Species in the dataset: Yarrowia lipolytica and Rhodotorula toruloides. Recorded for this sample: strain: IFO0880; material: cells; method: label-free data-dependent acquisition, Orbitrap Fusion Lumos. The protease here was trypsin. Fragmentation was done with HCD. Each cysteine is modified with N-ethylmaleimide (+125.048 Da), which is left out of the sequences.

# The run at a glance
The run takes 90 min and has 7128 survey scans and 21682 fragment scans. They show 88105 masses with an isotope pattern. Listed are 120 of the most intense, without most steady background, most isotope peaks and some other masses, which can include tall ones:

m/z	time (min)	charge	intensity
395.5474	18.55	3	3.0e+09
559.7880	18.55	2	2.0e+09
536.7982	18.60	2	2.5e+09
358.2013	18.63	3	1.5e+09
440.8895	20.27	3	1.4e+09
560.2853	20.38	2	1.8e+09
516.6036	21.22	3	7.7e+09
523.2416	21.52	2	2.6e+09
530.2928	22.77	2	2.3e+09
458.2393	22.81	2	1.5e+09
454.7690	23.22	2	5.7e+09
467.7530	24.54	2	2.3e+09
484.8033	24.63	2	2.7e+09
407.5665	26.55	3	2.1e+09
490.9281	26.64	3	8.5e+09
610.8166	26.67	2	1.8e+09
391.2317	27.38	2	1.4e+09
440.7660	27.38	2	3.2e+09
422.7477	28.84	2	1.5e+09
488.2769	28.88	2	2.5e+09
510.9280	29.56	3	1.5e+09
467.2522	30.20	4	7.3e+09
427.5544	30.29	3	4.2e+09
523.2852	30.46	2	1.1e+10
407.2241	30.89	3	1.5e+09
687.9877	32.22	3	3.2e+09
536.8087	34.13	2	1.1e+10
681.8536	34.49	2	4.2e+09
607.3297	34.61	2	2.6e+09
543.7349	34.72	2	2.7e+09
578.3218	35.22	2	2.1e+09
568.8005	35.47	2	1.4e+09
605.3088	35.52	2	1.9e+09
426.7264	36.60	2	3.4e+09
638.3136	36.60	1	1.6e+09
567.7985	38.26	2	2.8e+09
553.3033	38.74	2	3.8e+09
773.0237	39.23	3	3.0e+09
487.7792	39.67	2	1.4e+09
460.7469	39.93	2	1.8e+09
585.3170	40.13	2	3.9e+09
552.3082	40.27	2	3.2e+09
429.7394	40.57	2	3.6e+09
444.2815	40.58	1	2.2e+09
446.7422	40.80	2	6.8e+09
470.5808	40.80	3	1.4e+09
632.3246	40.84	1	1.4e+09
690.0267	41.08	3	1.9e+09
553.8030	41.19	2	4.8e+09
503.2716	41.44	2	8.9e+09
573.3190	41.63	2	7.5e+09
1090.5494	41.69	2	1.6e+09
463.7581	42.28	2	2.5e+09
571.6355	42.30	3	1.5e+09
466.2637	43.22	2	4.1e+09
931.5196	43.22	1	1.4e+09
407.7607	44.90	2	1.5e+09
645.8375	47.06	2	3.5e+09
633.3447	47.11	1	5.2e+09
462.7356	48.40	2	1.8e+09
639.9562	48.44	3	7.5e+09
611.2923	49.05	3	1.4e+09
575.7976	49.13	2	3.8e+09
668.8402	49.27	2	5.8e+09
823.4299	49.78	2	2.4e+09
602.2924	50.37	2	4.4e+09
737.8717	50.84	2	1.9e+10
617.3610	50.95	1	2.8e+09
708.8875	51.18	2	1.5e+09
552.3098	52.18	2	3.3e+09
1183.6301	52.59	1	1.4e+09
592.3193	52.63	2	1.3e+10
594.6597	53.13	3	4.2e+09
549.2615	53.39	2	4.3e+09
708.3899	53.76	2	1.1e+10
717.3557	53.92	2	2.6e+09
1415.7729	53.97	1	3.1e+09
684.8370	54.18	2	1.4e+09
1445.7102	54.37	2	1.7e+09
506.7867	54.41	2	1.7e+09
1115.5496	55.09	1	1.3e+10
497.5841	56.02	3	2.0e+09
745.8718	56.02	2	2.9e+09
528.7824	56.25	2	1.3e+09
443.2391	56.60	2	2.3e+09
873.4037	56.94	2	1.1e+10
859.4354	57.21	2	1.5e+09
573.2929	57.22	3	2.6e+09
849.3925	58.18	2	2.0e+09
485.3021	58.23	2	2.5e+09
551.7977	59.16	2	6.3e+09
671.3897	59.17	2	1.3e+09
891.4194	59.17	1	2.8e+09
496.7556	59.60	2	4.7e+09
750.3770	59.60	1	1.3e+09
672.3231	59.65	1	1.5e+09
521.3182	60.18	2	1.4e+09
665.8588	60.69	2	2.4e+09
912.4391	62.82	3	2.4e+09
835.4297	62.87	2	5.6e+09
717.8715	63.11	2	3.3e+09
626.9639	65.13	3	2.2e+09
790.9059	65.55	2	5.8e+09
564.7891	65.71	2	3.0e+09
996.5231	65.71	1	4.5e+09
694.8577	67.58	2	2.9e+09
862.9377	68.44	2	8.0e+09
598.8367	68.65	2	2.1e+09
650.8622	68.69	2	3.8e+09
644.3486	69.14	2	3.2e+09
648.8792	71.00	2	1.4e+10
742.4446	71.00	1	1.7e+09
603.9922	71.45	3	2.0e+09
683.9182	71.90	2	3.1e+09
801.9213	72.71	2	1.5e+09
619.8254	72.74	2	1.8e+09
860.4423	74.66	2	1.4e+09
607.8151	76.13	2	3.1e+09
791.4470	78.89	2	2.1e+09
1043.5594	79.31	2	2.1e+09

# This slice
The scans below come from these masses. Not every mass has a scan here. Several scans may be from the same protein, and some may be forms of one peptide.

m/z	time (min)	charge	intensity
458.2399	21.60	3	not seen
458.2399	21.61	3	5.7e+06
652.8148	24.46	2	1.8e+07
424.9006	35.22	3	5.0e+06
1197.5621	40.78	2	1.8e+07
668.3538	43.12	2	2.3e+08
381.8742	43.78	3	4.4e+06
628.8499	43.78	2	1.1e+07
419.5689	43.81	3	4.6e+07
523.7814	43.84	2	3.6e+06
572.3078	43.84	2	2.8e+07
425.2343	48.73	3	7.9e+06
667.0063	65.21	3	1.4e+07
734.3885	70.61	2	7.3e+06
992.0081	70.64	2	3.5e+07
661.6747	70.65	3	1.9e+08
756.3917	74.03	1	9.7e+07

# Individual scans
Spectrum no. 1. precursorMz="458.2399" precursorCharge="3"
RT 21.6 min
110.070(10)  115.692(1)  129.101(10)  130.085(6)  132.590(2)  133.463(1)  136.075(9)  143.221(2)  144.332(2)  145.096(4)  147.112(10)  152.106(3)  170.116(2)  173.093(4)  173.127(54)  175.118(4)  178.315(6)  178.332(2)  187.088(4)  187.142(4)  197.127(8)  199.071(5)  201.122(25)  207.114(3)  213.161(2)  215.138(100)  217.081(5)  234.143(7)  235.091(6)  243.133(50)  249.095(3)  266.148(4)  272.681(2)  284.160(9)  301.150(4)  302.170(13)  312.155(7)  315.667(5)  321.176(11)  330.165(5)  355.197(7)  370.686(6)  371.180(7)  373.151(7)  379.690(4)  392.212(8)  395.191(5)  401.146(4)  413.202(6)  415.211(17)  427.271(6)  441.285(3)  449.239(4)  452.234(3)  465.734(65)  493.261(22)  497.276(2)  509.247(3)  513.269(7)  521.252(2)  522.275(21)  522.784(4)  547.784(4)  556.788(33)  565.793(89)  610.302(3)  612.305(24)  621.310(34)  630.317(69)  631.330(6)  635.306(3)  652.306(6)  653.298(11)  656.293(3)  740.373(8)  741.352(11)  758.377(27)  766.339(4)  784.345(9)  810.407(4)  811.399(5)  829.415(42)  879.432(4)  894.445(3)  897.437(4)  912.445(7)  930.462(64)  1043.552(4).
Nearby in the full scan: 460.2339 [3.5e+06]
Best candidate: LESLTAQHTASSK [confident]
Marked peaks: 110.070 (H immonium), 129.101 (y_1-H2O+), 130.085 (y_1-NH3+), 145.096 (TA-CO internal), 147.112 (y_1+), 173.093 (TA internal), 173.127 (SL-CO internal), 199.071 (ES-H2O internal), 201.122 (SL internal), 215.138 (a_2+), 217.081 (ES internal), 234.143 (y_2+), 243.133 (b_2+), 301.150 (TAQ internal), 302.170 (a_3+), 312.155 (b_3-H2O+), 315.667 (y_6++), 321.176 (y_3+), 330.165 (b_3+), 370.686 (y_7-H2O++), 371.180 (y_7-NH3++), 379.690 (y_7++), 392.212 (y_4+), 415.211 (y_8++), 452.234 (precursor-H2O+++), 465.734 (y_9++), 493.261 (y_5+), 513.269 (y_10-H2O++), 522.275 (y_10++), 556.788 (y_11-H2O++), 565.793 (y_11++), 612.305 (y_6-H2O+), 621.310 (y_12-H2O++), 630.317 (y_6+), 740.373 (y_7-H2O+), 741.352 (y_7-NH3+), 758.377 (y_7+), 811.399 (y_8-H2O+), 829.415 (y_8+), 912.445 (y_9-H2O+), 930.462 (y_9+), 1043.552 (y_10+)

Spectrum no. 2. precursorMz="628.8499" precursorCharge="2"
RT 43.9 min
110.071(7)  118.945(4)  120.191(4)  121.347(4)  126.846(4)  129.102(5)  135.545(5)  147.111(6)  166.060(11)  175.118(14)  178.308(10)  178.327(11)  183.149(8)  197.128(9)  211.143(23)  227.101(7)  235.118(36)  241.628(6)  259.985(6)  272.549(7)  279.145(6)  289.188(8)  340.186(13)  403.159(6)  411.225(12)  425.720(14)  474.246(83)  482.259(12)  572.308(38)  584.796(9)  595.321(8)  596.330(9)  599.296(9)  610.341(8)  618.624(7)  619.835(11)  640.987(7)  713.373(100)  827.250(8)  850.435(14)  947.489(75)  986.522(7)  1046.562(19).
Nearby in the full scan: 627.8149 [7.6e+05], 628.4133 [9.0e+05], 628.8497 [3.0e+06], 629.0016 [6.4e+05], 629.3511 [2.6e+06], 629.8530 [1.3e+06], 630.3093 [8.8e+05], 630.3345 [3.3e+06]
Best candidate: IPVPHPVMNPR [confident]
Marked peaks: 110.071 (H immonium), 175.118 (y_1+), 183.149 (a_2+), 197.128 (PV internal), 211.143 (b_2+), 235.118 (PH internal), 425.720 (y_7++), 474.246 (y_8++), 572.308 (y_10++), 599.296 (y_5-NH3+), 619.835 (precursor-H2O++), 713.373 (y_6+), 850.435 (y_7+), 947.489 (y_8+), 1046.562 (y_9+)

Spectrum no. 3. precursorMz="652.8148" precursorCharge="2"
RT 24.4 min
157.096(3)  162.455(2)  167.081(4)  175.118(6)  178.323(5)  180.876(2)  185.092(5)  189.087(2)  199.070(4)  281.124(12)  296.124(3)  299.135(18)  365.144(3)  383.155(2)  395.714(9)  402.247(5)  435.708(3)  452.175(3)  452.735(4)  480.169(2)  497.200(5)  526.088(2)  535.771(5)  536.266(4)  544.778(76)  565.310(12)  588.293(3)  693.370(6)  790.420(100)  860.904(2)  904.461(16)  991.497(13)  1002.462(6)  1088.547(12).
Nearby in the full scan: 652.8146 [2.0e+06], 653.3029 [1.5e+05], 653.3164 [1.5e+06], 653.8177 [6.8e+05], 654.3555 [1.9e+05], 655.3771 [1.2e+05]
Best candidate: ESPSNPQYQVR [confident]
Marked peaks: 157.096 (SP-CO internal), 167.081 (SP-H2O internal), 175.118 (y_1+), 185.092 (SP internal), 189.087 (a_2+), 199.070 (b_2-H2O+), 281.124 (PSN-H2O internal), 296.124 (b_3-H2O+), 299.135 (PSN internal), 383.155 (b_4-H2O+), 395.714 (y_6++), 402.247 (y_3+), 452.735 (y_7++), 497.200 (b_5-H2O+), 535.771 (y_9-H2O++), 536.266 (y_9-NH3++), 544.778 (y_9++), 565.310 (y_4+), 588.293 (y_10++), 693.370 (y_5+), 790.420 (y_6+), 904.461 (y_7+), 991.497 (y_8+), 1088.547 (y_9+)

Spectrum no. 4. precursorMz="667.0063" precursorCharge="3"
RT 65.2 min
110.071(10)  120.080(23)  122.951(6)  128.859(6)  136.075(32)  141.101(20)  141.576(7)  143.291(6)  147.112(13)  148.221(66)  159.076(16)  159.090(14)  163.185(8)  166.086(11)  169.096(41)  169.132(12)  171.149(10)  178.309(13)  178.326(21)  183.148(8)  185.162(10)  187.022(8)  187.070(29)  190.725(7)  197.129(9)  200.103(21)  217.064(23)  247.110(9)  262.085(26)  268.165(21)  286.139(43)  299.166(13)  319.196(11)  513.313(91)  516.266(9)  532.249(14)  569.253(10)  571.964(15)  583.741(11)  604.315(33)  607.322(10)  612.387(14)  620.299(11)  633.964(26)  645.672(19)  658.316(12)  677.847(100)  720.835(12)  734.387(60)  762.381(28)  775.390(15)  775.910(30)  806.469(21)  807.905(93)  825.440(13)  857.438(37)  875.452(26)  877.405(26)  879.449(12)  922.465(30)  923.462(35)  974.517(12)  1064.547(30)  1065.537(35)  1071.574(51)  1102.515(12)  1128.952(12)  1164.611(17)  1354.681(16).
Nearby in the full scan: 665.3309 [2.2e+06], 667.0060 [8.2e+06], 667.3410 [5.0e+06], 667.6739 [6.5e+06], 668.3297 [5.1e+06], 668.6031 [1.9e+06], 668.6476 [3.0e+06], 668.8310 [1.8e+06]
Best candidate: GEVVM[Oxidation]IFGTQDGHVPLAGR [confident]
Marked peaks: 110.071 (H immonium), 120.080 (F immonium), 159.076 (a_2+), 169.132 (VP-CO internal), 187.070 (b_2+), 197.129 (VP internal), 247.110 (VM[Oxidation] internal), 286.139 (b_3+), 513.313 (y_5+), 516.266 (y_10-H2O++), 532.249 (b_5+), 571.964 (y_16+++), 604.315 (y_12++), 612.387 (y_6+), 645.672 (precursor-CH4SO+++), 677.847 (y_13++), 734.387 (y_14++), 775.910 (y_15-CH4SO++), 806.469 (y_8+), 807.905 (y_15++), 825.440 (y_16-CH4SO++), 857.438 (y_16++), 1354.681 (y_13+)

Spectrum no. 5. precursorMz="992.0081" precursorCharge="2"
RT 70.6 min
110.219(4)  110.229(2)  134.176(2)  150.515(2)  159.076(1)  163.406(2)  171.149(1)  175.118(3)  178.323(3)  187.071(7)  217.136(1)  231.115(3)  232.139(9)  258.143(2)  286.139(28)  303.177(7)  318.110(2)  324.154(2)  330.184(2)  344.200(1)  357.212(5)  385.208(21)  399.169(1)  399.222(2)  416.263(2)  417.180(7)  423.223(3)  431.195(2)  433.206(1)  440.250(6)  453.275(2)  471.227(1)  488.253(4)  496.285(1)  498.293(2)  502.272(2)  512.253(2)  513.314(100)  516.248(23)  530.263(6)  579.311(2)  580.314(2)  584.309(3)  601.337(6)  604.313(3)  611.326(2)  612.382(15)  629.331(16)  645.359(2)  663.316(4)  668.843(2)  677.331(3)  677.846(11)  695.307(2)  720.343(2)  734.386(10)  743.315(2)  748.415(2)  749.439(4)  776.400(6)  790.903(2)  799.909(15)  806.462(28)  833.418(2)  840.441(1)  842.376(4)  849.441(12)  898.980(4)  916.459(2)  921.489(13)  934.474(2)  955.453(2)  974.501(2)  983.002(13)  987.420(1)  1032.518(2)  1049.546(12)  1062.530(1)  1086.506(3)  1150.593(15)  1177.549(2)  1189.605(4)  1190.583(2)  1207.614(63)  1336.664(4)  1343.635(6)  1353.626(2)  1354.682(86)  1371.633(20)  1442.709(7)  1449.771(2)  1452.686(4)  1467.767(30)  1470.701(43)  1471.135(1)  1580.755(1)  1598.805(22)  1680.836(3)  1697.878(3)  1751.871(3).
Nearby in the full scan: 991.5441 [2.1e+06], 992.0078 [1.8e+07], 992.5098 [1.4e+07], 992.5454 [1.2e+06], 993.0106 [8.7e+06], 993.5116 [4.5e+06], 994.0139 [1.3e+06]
Relative to scan 4, the neutral mass is about 16.00 Da lighter. The peaks in common include that scan's b_3+, y_5+, y_6+, y_8+, y_12++, y_13+, y_13++ and y_14++. Shifted by that mass, divided by the ion's charge: scan 4's b_5+ to 516.248, y_15++ to 799.909, y_16++ to 849.441.
Best candidate: GEVVMIFGTQDGHVPLAGR [confident]
Marked peaks: 159.076 (a_2+), 175.118 (y_1+), 187.071 (b_2+), 231.115 (VM internal), 232.139 (y_2+), 258.143 (a_3+), 286.139 (b_3+), 303.177 (y_3+), 330.184 (VVM internal), 344.200 (VMI internal), 357.212 (a_4+), 385.208 (b_4+), 416.263 (y_4+), 488.253 (a_5+), 496.285 (y_5-NH3+), 513.314 (y_5+), 516.248 (b_5+), 601.337 (a_6+), 604.313 (y_12++), 611.326 (b_6-H2O+), 612.382 (y_6+), 629.331 (b_6+), 668.843 (y_13-H2O++), 677.846 (y_13++), 734.386 (y_14++), 749.439 (y_7+), 776.400 (b_7+), 790.903 (y_15-H2O++), 799.909 (y_15++), 806.462 (y_8+), 833.418 (b_8+), 840.441 (y_16-H2O++), 849.441 (y_16++), 898.980 (y_17++), 916.459 (b_9-H2O+), 921.489 (y_9+), 934.474 (b_9+), 983.002 (precursor-H2O++), 1032.518 (y_10-NH3+), 1049.546 (y_10+), 1062.530 (b_10+), 1150.593 (y_11+), 1177.549 (b_11+), 1189.605 (y_12-H2O+), 1190.583 (y_12-NH3+), 1207.614 (y_12+), 1336.664 (y_13-H2O+), 1343.635 (a_13+), 1353.626 (b_13-H2O+), 1354.682 (y_13+), 1371.633 (b_13+), 1442.709 (a_14+), 1452.686 (b_14-H2O+), 1467.767 (y_14+), 1470.701 (b_14+), 1598.805 (y_15+), 1680.836 (b_16+), 1697.878 (y_16+), 1751.871 (b_17+)

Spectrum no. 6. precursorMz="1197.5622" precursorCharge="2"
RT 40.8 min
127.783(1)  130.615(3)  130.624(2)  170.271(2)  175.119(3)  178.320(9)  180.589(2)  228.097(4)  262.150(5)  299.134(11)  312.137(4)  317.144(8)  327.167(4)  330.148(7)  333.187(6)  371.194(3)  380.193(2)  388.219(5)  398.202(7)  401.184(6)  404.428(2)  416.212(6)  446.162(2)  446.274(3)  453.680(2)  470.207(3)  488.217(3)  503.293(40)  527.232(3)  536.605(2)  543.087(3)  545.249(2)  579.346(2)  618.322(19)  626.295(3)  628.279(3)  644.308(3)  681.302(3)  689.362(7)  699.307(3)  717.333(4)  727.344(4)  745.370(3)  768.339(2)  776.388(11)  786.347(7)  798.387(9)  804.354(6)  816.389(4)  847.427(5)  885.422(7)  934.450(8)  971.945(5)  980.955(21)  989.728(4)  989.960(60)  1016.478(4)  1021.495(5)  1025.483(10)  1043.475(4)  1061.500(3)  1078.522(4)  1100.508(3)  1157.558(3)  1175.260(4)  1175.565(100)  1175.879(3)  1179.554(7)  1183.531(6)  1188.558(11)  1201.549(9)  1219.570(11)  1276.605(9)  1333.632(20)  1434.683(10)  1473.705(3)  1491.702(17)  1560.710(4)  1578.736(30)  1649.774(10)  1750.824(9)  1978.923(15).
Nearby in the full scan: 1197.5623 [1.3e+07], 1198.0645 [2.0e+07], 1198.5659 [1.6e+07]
Best candidate: VSGTAPMTASGTGTPGSSASAN[Deamidated]GLASR [confident]
Marked peaks: 175.119 (y_1+), 262.150 (y_2+), 312.137 (PMT-H2O internal), 317.144 (SGTA internal), 327.167 (b_4-H2O+), 330.148 (PMT internal), 333.187 (y_3+), 388.219 (a_5+), 398.202 (b_5-H2O+), 401.184 (TAPM internal), 416.212 (b_5+), 446.274 (y_4+), 488.217 (PMTAS internal), 503.293 (y_5+), 618.322 (y_6+), 626.295 (b_7-H2O+), 644.308 (b_7+), 689.362 (y_7+), 727.344 (b_8-H2O+), 776.388 (y_8+), 798.387 (b_9-H2O+), 816.389 (b_9+), 847.427 (y_9+), 885.422 (b_10-H2O+), 934.450 (y_10+), 980.955 (y_22-H2O++), 989.960 (y_22++), 1016.478 (y_23-H2O++), 1021.495 (y_11+), 1025.483 (y_23++), 1043.475 (b_12-H2O+), 1061.500 (b_12+), 1078.522 (y_12+), 1100.508 (b_13-H2O+), 1157.558 (y_13-H2O+), 1175.565 (y_13+), 1188.558 (precursor-H2O++), 1201.549 (b_14-H2O+), 1219.570 (b_14+), 1276.605 (y_14+), 1333.632 (y_15+), 1434.683 (y_16+), 1473.705 (y_17-H2O+), 1491.702 (y_17+), 1560.710 (y_18-H2O+), 1578.736 (y_18+), 1649.774 (y_19+), 1750.824 (y_20+), 1978.923 (y_22+)

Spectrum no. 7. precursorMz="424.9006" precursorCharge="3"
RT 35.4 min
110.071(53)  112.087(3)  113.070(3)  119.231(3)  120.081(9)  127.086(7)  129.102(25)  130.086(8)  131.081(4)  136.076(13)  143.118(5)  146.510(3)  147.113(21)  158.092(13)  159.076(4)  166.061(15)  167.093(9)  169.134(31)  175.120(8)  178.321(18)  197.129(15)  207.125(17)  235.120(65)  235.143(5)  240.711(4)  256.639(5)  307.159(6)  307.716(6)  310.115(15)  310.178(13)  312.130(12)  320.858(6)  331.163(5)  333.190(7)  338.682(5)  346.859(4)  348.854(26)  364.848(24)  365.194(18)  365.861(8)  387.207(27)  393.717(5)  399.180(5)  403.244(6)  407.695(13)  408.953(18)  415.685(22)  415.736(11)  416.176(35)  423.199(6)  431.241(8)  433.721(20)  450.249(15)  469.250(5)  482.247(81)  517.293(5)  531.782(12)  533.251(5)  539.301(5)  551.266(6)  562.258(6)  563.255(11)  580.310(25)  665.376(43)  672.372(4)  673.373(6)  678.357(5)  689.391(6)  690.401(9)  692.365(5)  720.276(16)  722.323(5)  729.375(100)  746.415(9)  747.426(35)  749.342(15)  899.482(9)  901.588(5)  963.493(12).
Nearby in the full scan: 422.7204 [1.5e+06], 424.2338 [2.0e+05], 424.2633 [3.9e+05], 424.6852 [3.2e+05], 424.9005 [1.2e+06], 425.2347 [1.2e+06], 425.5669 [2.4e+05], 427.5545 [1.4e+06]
Against scan 2, this peptide measures about 15.99 Da heavier. Shared peaks include that scan's y_1+. Shifted by that mass, divided by the ion's charge: scan 2's y_6+ to 729.375, y_7++ to 433.721, y_8+ to 963.493, y_8++ to 482.247, y_10++ to 580.310.
Best candidate: IPVPHPVM[Oxidation]NPR [confident]
Marked peaks: 110.071 (H immonium), 112.087 (R-NH3 immonium), 158.092 (y_1-NH3+), 175.120 (y_1+), 333.190 (y_6-CH4SO++), 365.194 (y_6++), 387.207 (y_10+++), 431.241 (PVPH internal), 433.721 (y_7++), 450.249 (y_8-CH4SO++), 482.247 (y_8++), 531.782 (y_9++), 533.251 (y_4+), 580.310 (y_10++), 665.376 (y_6-CH4SO+), 729.375 (y_6+), 963.493 (y_8+)

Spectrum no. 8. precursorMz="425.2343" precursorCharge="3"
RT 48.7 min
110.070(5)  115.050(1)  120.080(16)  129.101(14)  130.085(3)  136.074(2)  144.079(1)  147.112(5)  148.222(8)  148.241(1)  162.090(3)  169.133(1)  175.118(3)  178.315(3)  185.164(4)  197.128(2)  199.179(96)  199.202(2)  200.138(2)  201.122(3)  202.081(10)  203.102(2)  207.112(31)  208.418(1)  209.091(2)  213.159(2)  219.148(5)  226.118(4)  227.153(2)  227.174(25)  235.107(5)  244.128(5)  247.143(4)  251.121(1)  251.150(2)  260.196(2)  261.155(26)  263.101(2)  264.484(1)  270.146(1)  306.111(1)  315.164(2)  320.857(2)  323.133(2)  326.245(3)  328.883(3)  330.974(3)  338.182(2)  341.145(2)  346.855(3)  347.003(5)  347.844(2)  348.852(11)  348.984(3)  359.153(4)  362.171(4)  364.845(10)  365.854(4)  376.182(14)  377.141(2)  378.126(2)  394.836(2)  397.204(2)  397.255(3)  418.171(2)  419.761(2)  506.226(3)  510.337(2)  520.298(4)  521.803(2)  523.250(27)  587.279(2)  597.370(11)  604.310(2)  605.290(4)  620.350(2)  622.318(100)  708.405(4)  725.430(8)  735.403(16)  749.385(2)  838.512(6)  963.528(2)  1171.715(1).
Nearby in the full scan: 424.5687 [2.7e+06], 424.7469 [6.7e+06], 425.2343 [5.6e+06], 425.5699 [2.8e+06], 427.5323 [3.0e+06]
Best candidate: SFSNIQSLHLK [confident]
Marked peaks: 110.070 (H immonium), 120.080 (F immonium), 129.101 (y_1-H2O+), 130.085 (y_1-NH3+), 147.112 (y_1+), 207.112 (a_2+), 235.107 (b_2+), 260.196 (y_2+), 397.255 (y_3+), 418.171 (b_4-H2O+), 419.761 (y_7++), 510.337 (y_4+), 520.298 (y_9++), 597.370 (y_5+), 708.405 (y_6-NH3+), 725.430 (y_6+), 838.512 (y_7+)

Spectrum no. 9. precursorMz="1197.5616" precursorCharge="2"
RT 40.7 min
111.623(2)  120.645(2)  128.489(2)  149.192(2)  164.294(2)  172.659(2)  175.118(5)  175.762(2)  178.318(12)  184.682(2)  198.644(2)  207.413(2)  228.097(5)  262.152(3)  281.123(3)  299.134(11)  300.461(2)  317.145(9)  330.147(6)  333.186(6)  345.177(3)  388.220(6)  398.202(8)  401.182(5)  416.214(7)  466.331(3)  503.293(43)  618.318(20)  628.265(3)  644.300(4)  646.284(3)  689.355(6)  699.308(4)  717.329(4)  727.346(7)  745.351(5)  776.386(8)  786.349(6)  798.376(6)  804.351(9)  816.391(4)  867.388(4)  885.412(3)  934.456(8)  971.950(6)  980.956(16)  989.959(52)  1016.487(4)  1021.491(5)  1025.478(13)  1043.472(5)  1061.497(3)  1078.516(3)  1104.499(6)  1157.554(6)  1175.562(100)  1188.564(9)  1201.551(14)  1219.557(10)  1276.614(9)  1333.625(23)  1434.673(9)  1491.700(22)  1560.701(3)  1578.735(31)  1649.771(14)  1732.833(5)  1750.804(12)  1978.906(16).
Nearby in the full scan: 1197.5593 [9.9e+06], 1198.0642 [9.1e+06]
The same precursor as scan 6 and at about the same time. The peaks in common include that scan's y_16+, y_17+, y_18+, y_19+, y_20+, y_22+, y_22++ and y_23++.
Best candidate: VSGTAPMTASGTGTPGSSASAN[Deamidated]GLASR [confident]
Marked peaks: 175.118 (y_1+), 262.152 (y_2+), 317.145 (SGTA internal), 330.147 (PMT internal), 333.186 (y_3+), 345.177 (b_4+), 388.220 (a_5+), 398.202 (b_5-H2O+), 401.182 (TAPM internal), 416.214 (b_5+), 503.293 (y_5+), 618.318 (y_6+), 644.300 (b_7+), 689.355 (y_7+), 727.346 (b_8-H2O+), 745.351 (b_8+), 776.386 (y_8+), 798.376 (b_9-H2O+), 816.391 (b_9+), 867.388 (y_20-NH3++), 885.412 (b_10-H2O+), 934.456 (y_10+), 980.956 (y_22-H2O++), 989.959 (y_22++), 1016.487 (y_23-H2O++), 1021.491 (y_11+), 1025.478 (y_23++), 1043.472 (b_12-H2O+), 1061.497 (b_12+), 1078.516 (y_12+), 1104.499 (y_25++), 1157.554 (y_13-H2O+), 1175.562 (y_13+), 1188.564 (precursor-H2O++), 1201.551 (b_14-H2O+), 1219.557 (b_14+), 1276.614 (y_14+), 1333.625 (y_15+), 1434.673 (y_16+), 1491.700 (y_17+), 1560.701 (y_18-H2O+), 1578.735 (y_18+), 1649.771 (y_19+), 1750.804 (y_20+), 1978.906 (y_22+)

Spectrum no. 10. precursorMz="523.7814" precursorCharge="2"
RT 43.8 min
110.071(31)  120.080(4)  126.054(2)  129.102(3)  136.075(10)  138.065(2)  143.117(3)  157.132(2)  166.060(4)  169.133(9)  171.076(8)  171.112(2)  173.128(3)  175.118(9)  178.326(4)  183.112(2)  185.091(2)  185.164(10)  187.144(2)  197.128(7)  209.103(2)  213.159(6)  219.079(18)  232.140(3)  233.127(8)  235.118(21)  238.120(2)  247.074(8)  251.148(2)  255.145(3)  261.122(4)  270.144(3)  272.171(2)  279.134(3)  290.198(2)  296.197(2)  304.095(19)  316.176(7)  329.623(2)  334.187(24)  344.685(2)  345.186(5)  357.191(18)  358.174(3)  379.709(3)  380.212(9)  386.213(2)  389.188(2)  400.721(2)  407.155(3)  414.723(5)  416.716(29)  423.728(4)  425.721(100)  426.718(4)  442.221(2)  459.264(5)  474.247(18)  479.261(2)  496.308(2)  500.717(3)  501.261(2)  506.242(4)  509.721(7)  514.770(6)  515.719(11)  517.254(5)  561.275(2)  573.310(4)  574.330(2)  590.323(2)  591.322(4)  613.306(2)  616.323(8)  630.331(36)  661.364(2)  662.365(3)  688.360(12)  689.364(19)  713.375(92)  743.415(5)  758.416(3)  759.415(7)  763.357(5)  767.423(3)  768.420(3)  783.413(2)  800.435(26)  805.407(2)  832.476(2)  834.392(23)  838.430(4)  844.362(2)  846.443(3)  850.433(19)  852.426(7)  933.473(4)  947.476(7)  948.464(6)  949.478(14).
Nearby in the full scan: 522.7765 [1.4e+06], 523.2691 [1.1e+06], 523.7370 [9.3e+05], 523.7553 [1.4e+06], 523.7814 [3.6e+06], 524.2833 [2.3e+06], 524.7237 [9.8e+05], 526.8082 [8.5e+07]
Relative to scan 2, the neutral mass is about 210.14 Da lighter. Shared peaks include scan 2's y_1+, y_6+, y_7+, y_7++ and y_8++.
Best candidate: VPHPVMNPR [confident]
Marked peaks: 110.071 (H immonium), 169.133 (a_2+), 175.118 (y_1+), 197.128 (b_2+), 235.118 (PH internal), 255.145 (y_2-NH3+), 272.171 (y_2+), 316.176 (b_3-H2O+), 334.187 (b_3+), 357.191 (y_6++), 386.213 (y_3+), 425.721 (y_7++), 474.247 (y_8++), 517.254 (y_4+), 616.323 (y_5+), 713.375 (y_6+), 850.433 (y_7+)

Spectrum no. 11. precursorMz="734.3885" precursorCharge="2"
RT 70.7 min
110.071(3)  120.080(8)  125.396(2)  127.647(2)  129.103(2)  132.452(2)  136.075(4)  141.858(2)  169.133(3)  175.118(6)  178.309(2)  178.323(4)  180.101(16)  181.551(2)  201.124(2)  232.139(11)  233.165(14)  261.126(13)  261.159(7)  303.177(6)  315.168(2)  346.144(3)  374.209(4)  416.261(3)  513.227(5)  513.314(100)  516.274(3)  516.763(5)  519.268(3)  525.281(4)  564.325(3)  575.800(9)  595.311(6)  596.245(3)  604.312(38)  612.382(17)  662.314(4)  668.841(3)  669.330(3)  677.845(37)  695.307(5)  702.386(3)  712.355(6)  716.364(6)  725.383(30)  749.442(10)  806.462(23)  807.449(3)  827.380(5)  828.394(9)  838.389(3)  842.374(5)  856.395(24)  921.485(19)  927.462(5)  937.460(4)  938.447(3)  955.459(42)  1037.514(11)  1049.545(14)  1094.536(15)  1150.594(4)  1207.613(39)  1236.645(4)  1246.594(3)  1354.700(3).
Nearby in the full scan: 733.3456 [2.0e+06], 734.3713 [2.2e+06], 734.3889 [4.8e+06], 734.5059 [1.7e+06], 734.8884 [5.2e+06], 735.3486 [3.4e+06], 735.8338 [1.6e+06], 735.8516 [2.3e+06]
Relative to scan 5, the neutral mass is about 515.24 Da lighter. The two peak together, so the shorter may have broken off the longer in the ion source. Shared peaks include scan 5's y_7+, y_8+, y_9+, y_10+, y_11+, y_12+, y_12++ and y_13++. Shifted by that mass: scan 5's b_7+ to 261.159 (b_2+ here), b_11+ to 662.314 (b_6+ here), b_13+ to 856.395 (b_8+ here), b_14+ to 955.459 (b_9+ here), b_17+ to 1236.645 (b_12+ here).
Best candidate: IFGTQDGHVPLAGR [confident]
Marked peaks: 110.071 (H immonium), 120.080 (F immonium), 175.118 (y_1+), 232.139 (y_2+), 233.165 (a_2+), 261.159 (b_2+), 303.177 (y_3+), 416.261 (y_4+), 513.314 (y_5+), 516.274 (y_10-H2O++), 516.763 (y_10-NH3++), 525.281 (y_10++), 575.800 (y_11++), 595.311 (y_12-H2O++), 604.312 (y_12++), 612.382 (y_6+), 662.314 (b_6+), 668.841 (y_13-H2O++), 669.330 (y_13-NH3++), 677.845 (y_13++), 725.383 (precursor-H2O++), 749.442 (y_7+), 806.462 (y_8+), 828.394 (a_8+), 838.389 (b_8-H2O+), 856.395 (b_8+), 921.485 (y_9+), 927.462 (a_9+), 955.459 (b_9+), 1049.545 (y_10+), 1150.594 (y_11+), 1207.613 (y_12+), 1236.645 (b_12+)

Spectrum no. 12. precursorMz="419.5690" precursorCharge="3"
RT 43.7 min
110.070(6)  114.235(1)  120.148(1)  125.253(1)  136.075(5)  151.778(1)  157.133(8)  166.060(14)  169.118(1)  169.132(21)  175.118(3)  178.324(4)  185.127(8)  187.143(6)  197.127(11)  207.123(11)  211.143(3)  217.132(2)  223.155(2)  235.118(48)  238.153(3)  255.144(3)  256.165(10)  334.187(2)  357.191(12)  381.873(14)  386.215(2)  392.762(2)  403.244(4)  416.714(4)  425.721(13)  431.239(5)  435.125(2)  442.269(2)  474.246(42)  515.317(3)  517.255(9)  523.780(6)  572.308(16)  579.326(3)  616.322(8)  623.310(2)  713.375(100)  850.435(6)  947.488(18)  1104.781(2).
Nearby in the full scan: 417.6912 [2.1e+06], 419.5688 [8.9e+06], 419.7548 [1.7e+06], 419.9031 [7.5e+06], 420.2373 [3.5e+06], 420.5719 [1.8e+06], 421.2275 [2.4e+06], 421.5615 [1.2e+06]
The same neutral mass as scan 2, at another charge and at about the same time. Recurring here: scan 2's b_2+, y_1+, y_6+, y_7+, y_7++, y_8+, y_8++ and y_10++.
Best candidate: IPVPHPVMNPR [confident]
Marked peaks: 110.070 (H immonium), 169.132 (PV-CO internal), 175.118 (y_1+), 197.127 (PV internal), 207.123 (PH-CO internal), 211.143 (b_2+), 235.118 (PH internal), 255.144 (y_2-NH3+), 334.187 (VPH internal), 357.191 (y_6++), 381.873 (y_10+++), 386.215 (y_3+), 425.721 (y_7++), 431.239 (PVPH internal), 474.246 (y_8++), 517.255 (y_4+), 523.780 (y_9++), 572.308 (y_10++), 616.322 (y_5+), 713.375 (y_6+), 850.435 (y_7+), 947.488 (y_8+)

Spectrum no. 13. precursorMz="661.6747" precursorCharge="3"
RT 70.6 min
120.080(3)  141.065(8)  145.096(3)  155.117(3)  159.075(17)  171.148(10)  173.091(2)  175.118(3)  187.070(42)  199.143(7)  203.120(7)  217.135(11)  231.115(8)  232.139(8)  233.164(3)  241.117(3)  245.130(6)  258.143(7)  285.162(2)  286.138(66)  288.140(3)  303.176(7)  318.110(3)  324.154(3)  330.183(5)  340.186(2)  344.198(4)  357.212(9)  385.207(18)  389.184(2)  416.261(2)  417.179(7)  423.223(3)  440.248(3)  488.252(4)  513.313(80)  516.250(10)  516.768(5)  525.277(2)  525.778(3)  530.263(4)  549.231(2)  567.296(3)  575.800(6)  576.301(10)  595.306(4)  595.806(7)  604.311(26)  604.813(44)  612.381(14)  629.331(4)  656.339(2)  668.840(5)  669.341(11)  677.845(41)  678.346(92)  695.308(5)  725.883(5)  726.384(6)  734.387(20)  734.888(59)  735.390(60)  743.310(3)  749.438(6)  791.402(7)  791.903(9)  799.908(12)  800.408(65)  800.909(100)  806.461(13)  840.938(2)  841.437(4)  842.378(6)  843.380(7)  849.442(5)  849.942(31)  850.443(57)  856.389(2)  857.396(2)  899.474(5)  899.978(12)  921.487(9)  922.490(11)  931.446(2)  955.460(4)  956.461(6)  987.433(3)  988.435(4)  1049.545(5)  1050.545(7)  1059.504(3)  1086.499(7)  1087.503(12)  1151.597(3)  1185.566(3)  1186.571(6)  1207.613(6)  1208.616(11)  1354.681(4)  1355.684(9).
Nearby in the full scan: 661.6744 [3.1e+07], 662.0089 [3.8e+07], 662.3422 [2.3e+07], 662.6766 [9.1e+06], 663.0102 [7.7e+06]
The same neutral mass as scan 5, in a different charge state and at about the same time. Shared peaks include scan 5's y_10+, y_12+, y_12++, y_13+, y_13++, y_14++, y_15++ and y_16++.
Best candidate: GEVVMIFGTQDGHVPLAGR [confident]
Marked peaks: 120.080 (F immonium), 159.075 (a_2+), 175.118 (y_1+), 187.070 (b_2+), 232.139 (y_2+), 258.143 (a_3+), 286.138 (b_3+), 303.176 (y_3+), 330.183 (VVM internal), 344.198 (VMI internal), 357.212 (a_4+), 385.207 (b_4+), 416.261 (y_4+), 488.252 (a_5+), 513.313 (y_5+), 516.250 (b_5+), 516.768 (y_10-NH3++), 525.277 (y_10++), 525.778 (y_10++ 13C), 575.800 (y_11++), 595.306 (y_12-H2O++), 604.311 (y_12++), 612.381 (y_6+), 629.331 (b_6+), 668.840 (y_13-H2O++), 677.845 (y_13++), 734.387 (y_14++), 749.438 (y_7+), 799.908 (y_15++), 806.461 (y_8+), 849.442 (y_16++), 921.487 (y_9+), 922.490 (y_9+ 13C), 1049.545 (y_10+), 1050.545 (y_10+ 13C), 1207.613 (y_12+), 1354.681 (y_13+)

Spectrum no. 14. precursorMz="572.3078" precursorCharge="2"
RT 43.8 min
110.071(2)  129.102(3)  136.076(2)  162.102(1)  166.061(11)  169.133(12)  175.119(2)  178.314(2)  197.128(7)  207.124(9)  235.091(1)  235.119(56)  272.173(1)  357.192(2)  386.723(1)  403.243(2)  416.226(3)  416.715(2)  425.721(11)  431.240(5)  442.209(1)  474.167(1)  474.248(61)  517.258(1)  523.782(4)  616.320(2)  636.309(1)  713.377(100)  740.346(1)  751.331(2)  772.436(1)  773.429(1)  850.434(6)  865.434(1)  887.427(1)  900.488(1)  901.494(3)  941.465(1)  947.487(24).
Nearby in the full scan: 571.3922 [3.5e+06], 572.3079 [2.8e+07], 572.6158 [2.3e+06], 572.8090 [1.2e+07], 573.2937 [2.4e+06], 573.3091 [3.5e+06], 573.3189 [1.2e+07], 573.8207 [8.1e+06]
Against scan 10, the neutral mass is about 97.05 Da heavier. The two peak together, so the shorter may have broken off the longer in the ion source. Recurring here: scan 10's y_2+, y_4+, y_5+, y_6+, y_6++, y_7+, y_7++ and y_8++. Moved by the same mass: scan 10's b_3+ to 431.240 (b_4+ here).
Best candidate: PVPHPVMNPR [confident]
Marked peaks: 110.071 (H immonium), 169.133 (a_2+), 175.119 (y_1+), 197.128 (b_2+), 207.124 (PH-CO internal), 235.119 (PH internal), 272.173 (y_2+), 357.192 (y_6++), 403.243 (a_4+), 425.721 (y_7++), 431.240 (b_4+), 442.209 (PVMN internal), 474.248 (y_8++), 517.258 (y_4+), 523.782 (y_9++), 616.320 (y_5+), 713.377 (y_6+), 850.434 (y_7+), 947.487 (y_8+)

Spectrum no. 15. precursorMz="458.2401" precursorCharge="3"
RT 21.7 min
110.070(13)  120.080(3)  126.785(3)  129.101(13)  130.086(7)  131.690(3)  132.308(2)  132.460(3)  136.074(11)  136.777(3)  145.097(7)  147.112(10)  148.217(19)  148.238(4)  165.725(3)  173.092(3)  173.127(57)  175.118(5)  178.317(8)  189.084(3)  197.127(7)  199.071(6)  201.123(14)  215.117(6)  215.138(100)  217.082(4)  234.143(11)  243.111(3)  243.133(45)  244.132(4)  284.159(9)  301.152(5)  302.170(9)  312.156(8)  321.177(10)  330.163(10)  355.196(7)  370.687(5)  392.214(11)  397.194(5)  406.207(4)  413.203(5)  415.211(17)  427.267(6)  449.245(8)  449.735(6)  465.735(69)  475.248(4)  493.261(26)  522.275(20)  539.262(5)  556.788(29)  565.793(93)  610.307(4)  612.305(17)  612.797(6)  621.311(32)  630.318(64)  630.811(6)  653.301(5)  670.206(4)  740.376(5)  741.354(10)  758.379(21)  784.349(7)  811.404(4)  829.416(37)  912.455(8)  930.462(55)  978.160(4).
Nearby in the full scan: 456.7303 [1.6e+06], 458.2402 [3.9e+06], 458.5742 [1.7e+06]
The same precursor as scan 1 and at about the same time. The peaks in common include scan 1's y_6+, y_7+, y_8+, y_8++, y_9+, y_9++, y_10++ and y_11++.
Best candidate: LESLTAQHTASSK [confident]
Marked peaks: 110.070 (H immonium), 129.101 (y_1-H2O+), 130.086 (y_1-NH3+), 145.097 (TA-CO internal), 147.112 (y_1+), 173.092 (TA internal), 173.127 (SL-CO internal), 199.071 (ES-H2O internal), 201.123 (SL internal), 215.138 (a_2+), 217.082 (ES internal), 234.143 (y_2+), 243.133 (b_2+), 301.152 (TAQ internal), 302.170 (a_3+), 312.156 (b_3-H2O+), 321.177 (y_3+), 330.163 (b_3+), 370.687 (y_7-H2O++), 392.214 (y_4+), 406.207 (y_8-H2O++), 415.211 (y_8++), 465.735 (y_9++), 475.248 (y_5-H2O+), 493.261 (y_5+), 522.275 (y_10++), 556.788 (y_11-H2O++), 565.793 (y_11++), 612.305 (y_6-H2O+), 621.311 (y_12-H2O++), 630.318 (y_6+), 740.376 (y_7-H2O+), 741.354 (y_7-NH3+), 758.379 (y_7+), 811.404 (y_8-H2O+), 829.416 (y_8+), 912.455 (y_9-H2O+), 930.462 (y_9+)

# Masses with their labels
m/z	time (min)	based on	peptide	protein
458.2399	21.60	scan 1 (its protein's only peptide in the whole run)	LESLTAQHTASSK	Uncharacterized protein (A0A0K3CFI2) (rests on one peptide)
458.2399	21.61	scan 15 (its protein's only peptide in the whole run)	LESLTAQHTASSK	Uncharacterized protein (A0A0K3CFI2) (rests on one peptide)
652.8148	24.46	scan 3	ESPSNPQYQVR	BY PROTMAP: gi|647401368|emb|CDR47556.1| RHTO0S14e05204g1_1 [Rhodosporidium toruloides] (A0A0K3C9Y5)
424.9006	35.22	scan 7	IPVPHPVM[Oxidation]NPR	BY PROTMAP: gi|472585733|gb|EMS23284.1| ribosomal protein L1 superfamily protein [Rhodosporidium toruloides NP11] gi|647400578|emb|CDR46175.1| RHTO0S12e01244g1_1 [Rhodosporidium toruloides] (A0A0K3CQR5)
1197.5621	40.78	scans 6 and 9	VSGTAPMTASGTGTPGSSASAN[Deamidated]GLASR	BY PROTMAP: gi|647401368|emb|CDR47556.1| RHTO0S14e05204g1_1 [Rhodosporidium toruloides] (A0A0K3C9Y5)
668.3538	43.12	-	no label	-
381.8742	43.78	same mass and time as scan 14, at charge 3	PVPHPVMNPR	BY PROTMAP: gi|472585733|gb|EMS23284.1| ribosomal protein L1 superfamily protein [Rhodosporidium toruloides NP11] gi|647400578|emb|CDR46175.1| RHTO0S12e01244g1_1 [Rhodosporidium toruloides] (A0A0K3CQR5)
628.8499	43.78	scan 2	IPVPHPVMNPR	BY PROTMAP: gi|472585733|gb|EMS23284.1| ribosomal protein L1 superfamily protein [Rhodosporidium toruloides NP11] gi|647400578|emb|CDR46175.1| RHTO0S12e01244g1_1 [Rhodosporidium toruloides] (A0A0K3CQR5)
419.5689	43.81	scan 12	IPVPHPVMNPR	BY PROTMAP: gi|472585733|gb|EMS23284.1| ribosomal protein L1 superfamily protein [Rhodosporidium toruloides NP11] gi|647400578|emb|CDR46175.1| RHTO0S12e01244g1_1 [Rhodosporidium toruloides] (A0A0K3CQR5)
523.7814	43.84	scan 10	VPHPVMNPR	BY PROTMAP: gi|472585733|gb|EMS23284.1| ribosomal protein L1 superfamily protein [Rhodosporidium toruloides NP11] gi|647400578|emb|CDR46175.1| RHTO0S12e01244g1_1 [Rhodosporidium toruloides] (A0A0K3CQR5)
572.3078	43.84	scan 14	PVPHPVMNPR	BY PROTMAP: gi|472585733|gb|EMS23284.1| ribosomal protein L1 superfamily protein [Rhodosporidium toruloides NP11] gi|647400578|emb|CDR46175.1| RHTO0S12e01244g1_1 [Rhodosporidium toruloides] (A0A0K3CQR5)
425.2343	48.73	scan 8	SFSNIQSLHLK	BY PROTMAP: gi|472585733|gb|EMS23284.1| ribosomal protein L1 superfamily protein [Rhodosporidium toruloides NP11] gi|647400578|emb|CDR46175.1| RHTO0S12e01244g1_1 [Rhodosporidium toruloides] (A0A0K3CQR5)
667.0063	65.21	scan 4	GEVVM[Oxidation]IFGTQDGHVPLAGR	BY PROTMAP: gi|472587113|gb|EMS24612.1| carboxymethylenebutenolidase [Rhodosporidium toruloides NP11] gi|647394701|emb|CDR35934.1| RHTO0S01e10484g1_1 [Rhodosporidium toruloides] (A0A0K3C935)
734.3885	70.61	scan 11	IFGTQDGHVPLAGR	BY PROTMAP: gi|472587113|gb|EMS24612.1| carboxymethylenebutenolidase [Rhodosporidium toruloides NP11] gi|647394701|emb|CDR35934.1| RHTO0S01e10484g1_1 [Rhodosporidium toruloides] (A0A0K3C935)
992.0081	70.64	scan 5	GEVVMIFGTQDGHVPLAGR	BY PROTMAP: gi|472587113|gb|EMS24612.1| carboxymethylenebutenolidase [Rhodosporidium toruloides NP11] gi|647394701|emb|CDR35934.1| RHTO0S01e10484g1_1 [Rhodosporidium toruloides] (A0A0K3C935)
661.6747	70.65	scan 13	GEVVMIFGTQDGHVPLAGR	BY PROTMAP: gi|472587113|gb|EMS24612.1| carboxymethylenebutenolidase [Rhodosporidium toruloides NP11] gi|647394701|emb|CDR35934.1| RHTO0S01e10484g1_1 [Rhodosporidium toruloides] (A0A0K3C935)
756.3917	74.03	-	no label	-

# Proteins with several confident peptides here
- Scans 2, 7, 8, 10, 12 and 14: 4 peptides of BY PROTMAP: gi|472585733|gb|EMS23284.1| ribosomal protein L1 superfamily protein [Rhodosporidium toruloides NP11] gi|647400578|emb|CDR46175.1| RHTO0S12e01244g1_1 [Rhodosporidium toruloides] (FGENESH: predicted gene_14.206, A0A0K3CQR5). These scans cover residues 98-108 and 256-266 of its 389 residues.
- Scans 3, 6 and 9: 2 peptides of BY PROTMAP: gi|647401368|emb|CDR47556.1| RHTO0S14e05204g1_1 [Rhodosporidium toruloides] (FGENESH: predicted gene_2.713, A0A0K3C9Y5). These scans cover residues 361-371 and 670-696 of its 767 residues.
- Scans 4, 5, 11 and 13: 2 peptides of BY PROTMAP: gi|472587113|gb|EMS24612.1| carboxymethylenebutenolidase [Rhodosporidium toruloides NP11] gi|647394701|emb|CDR35934.1| RHTO0S01e10484g1_1 [Rhodosporidium toruloides] (FGENESH: predicted gene_2.423, A0A0K3C935). These scans cover residues 177-195 of its 269 residues.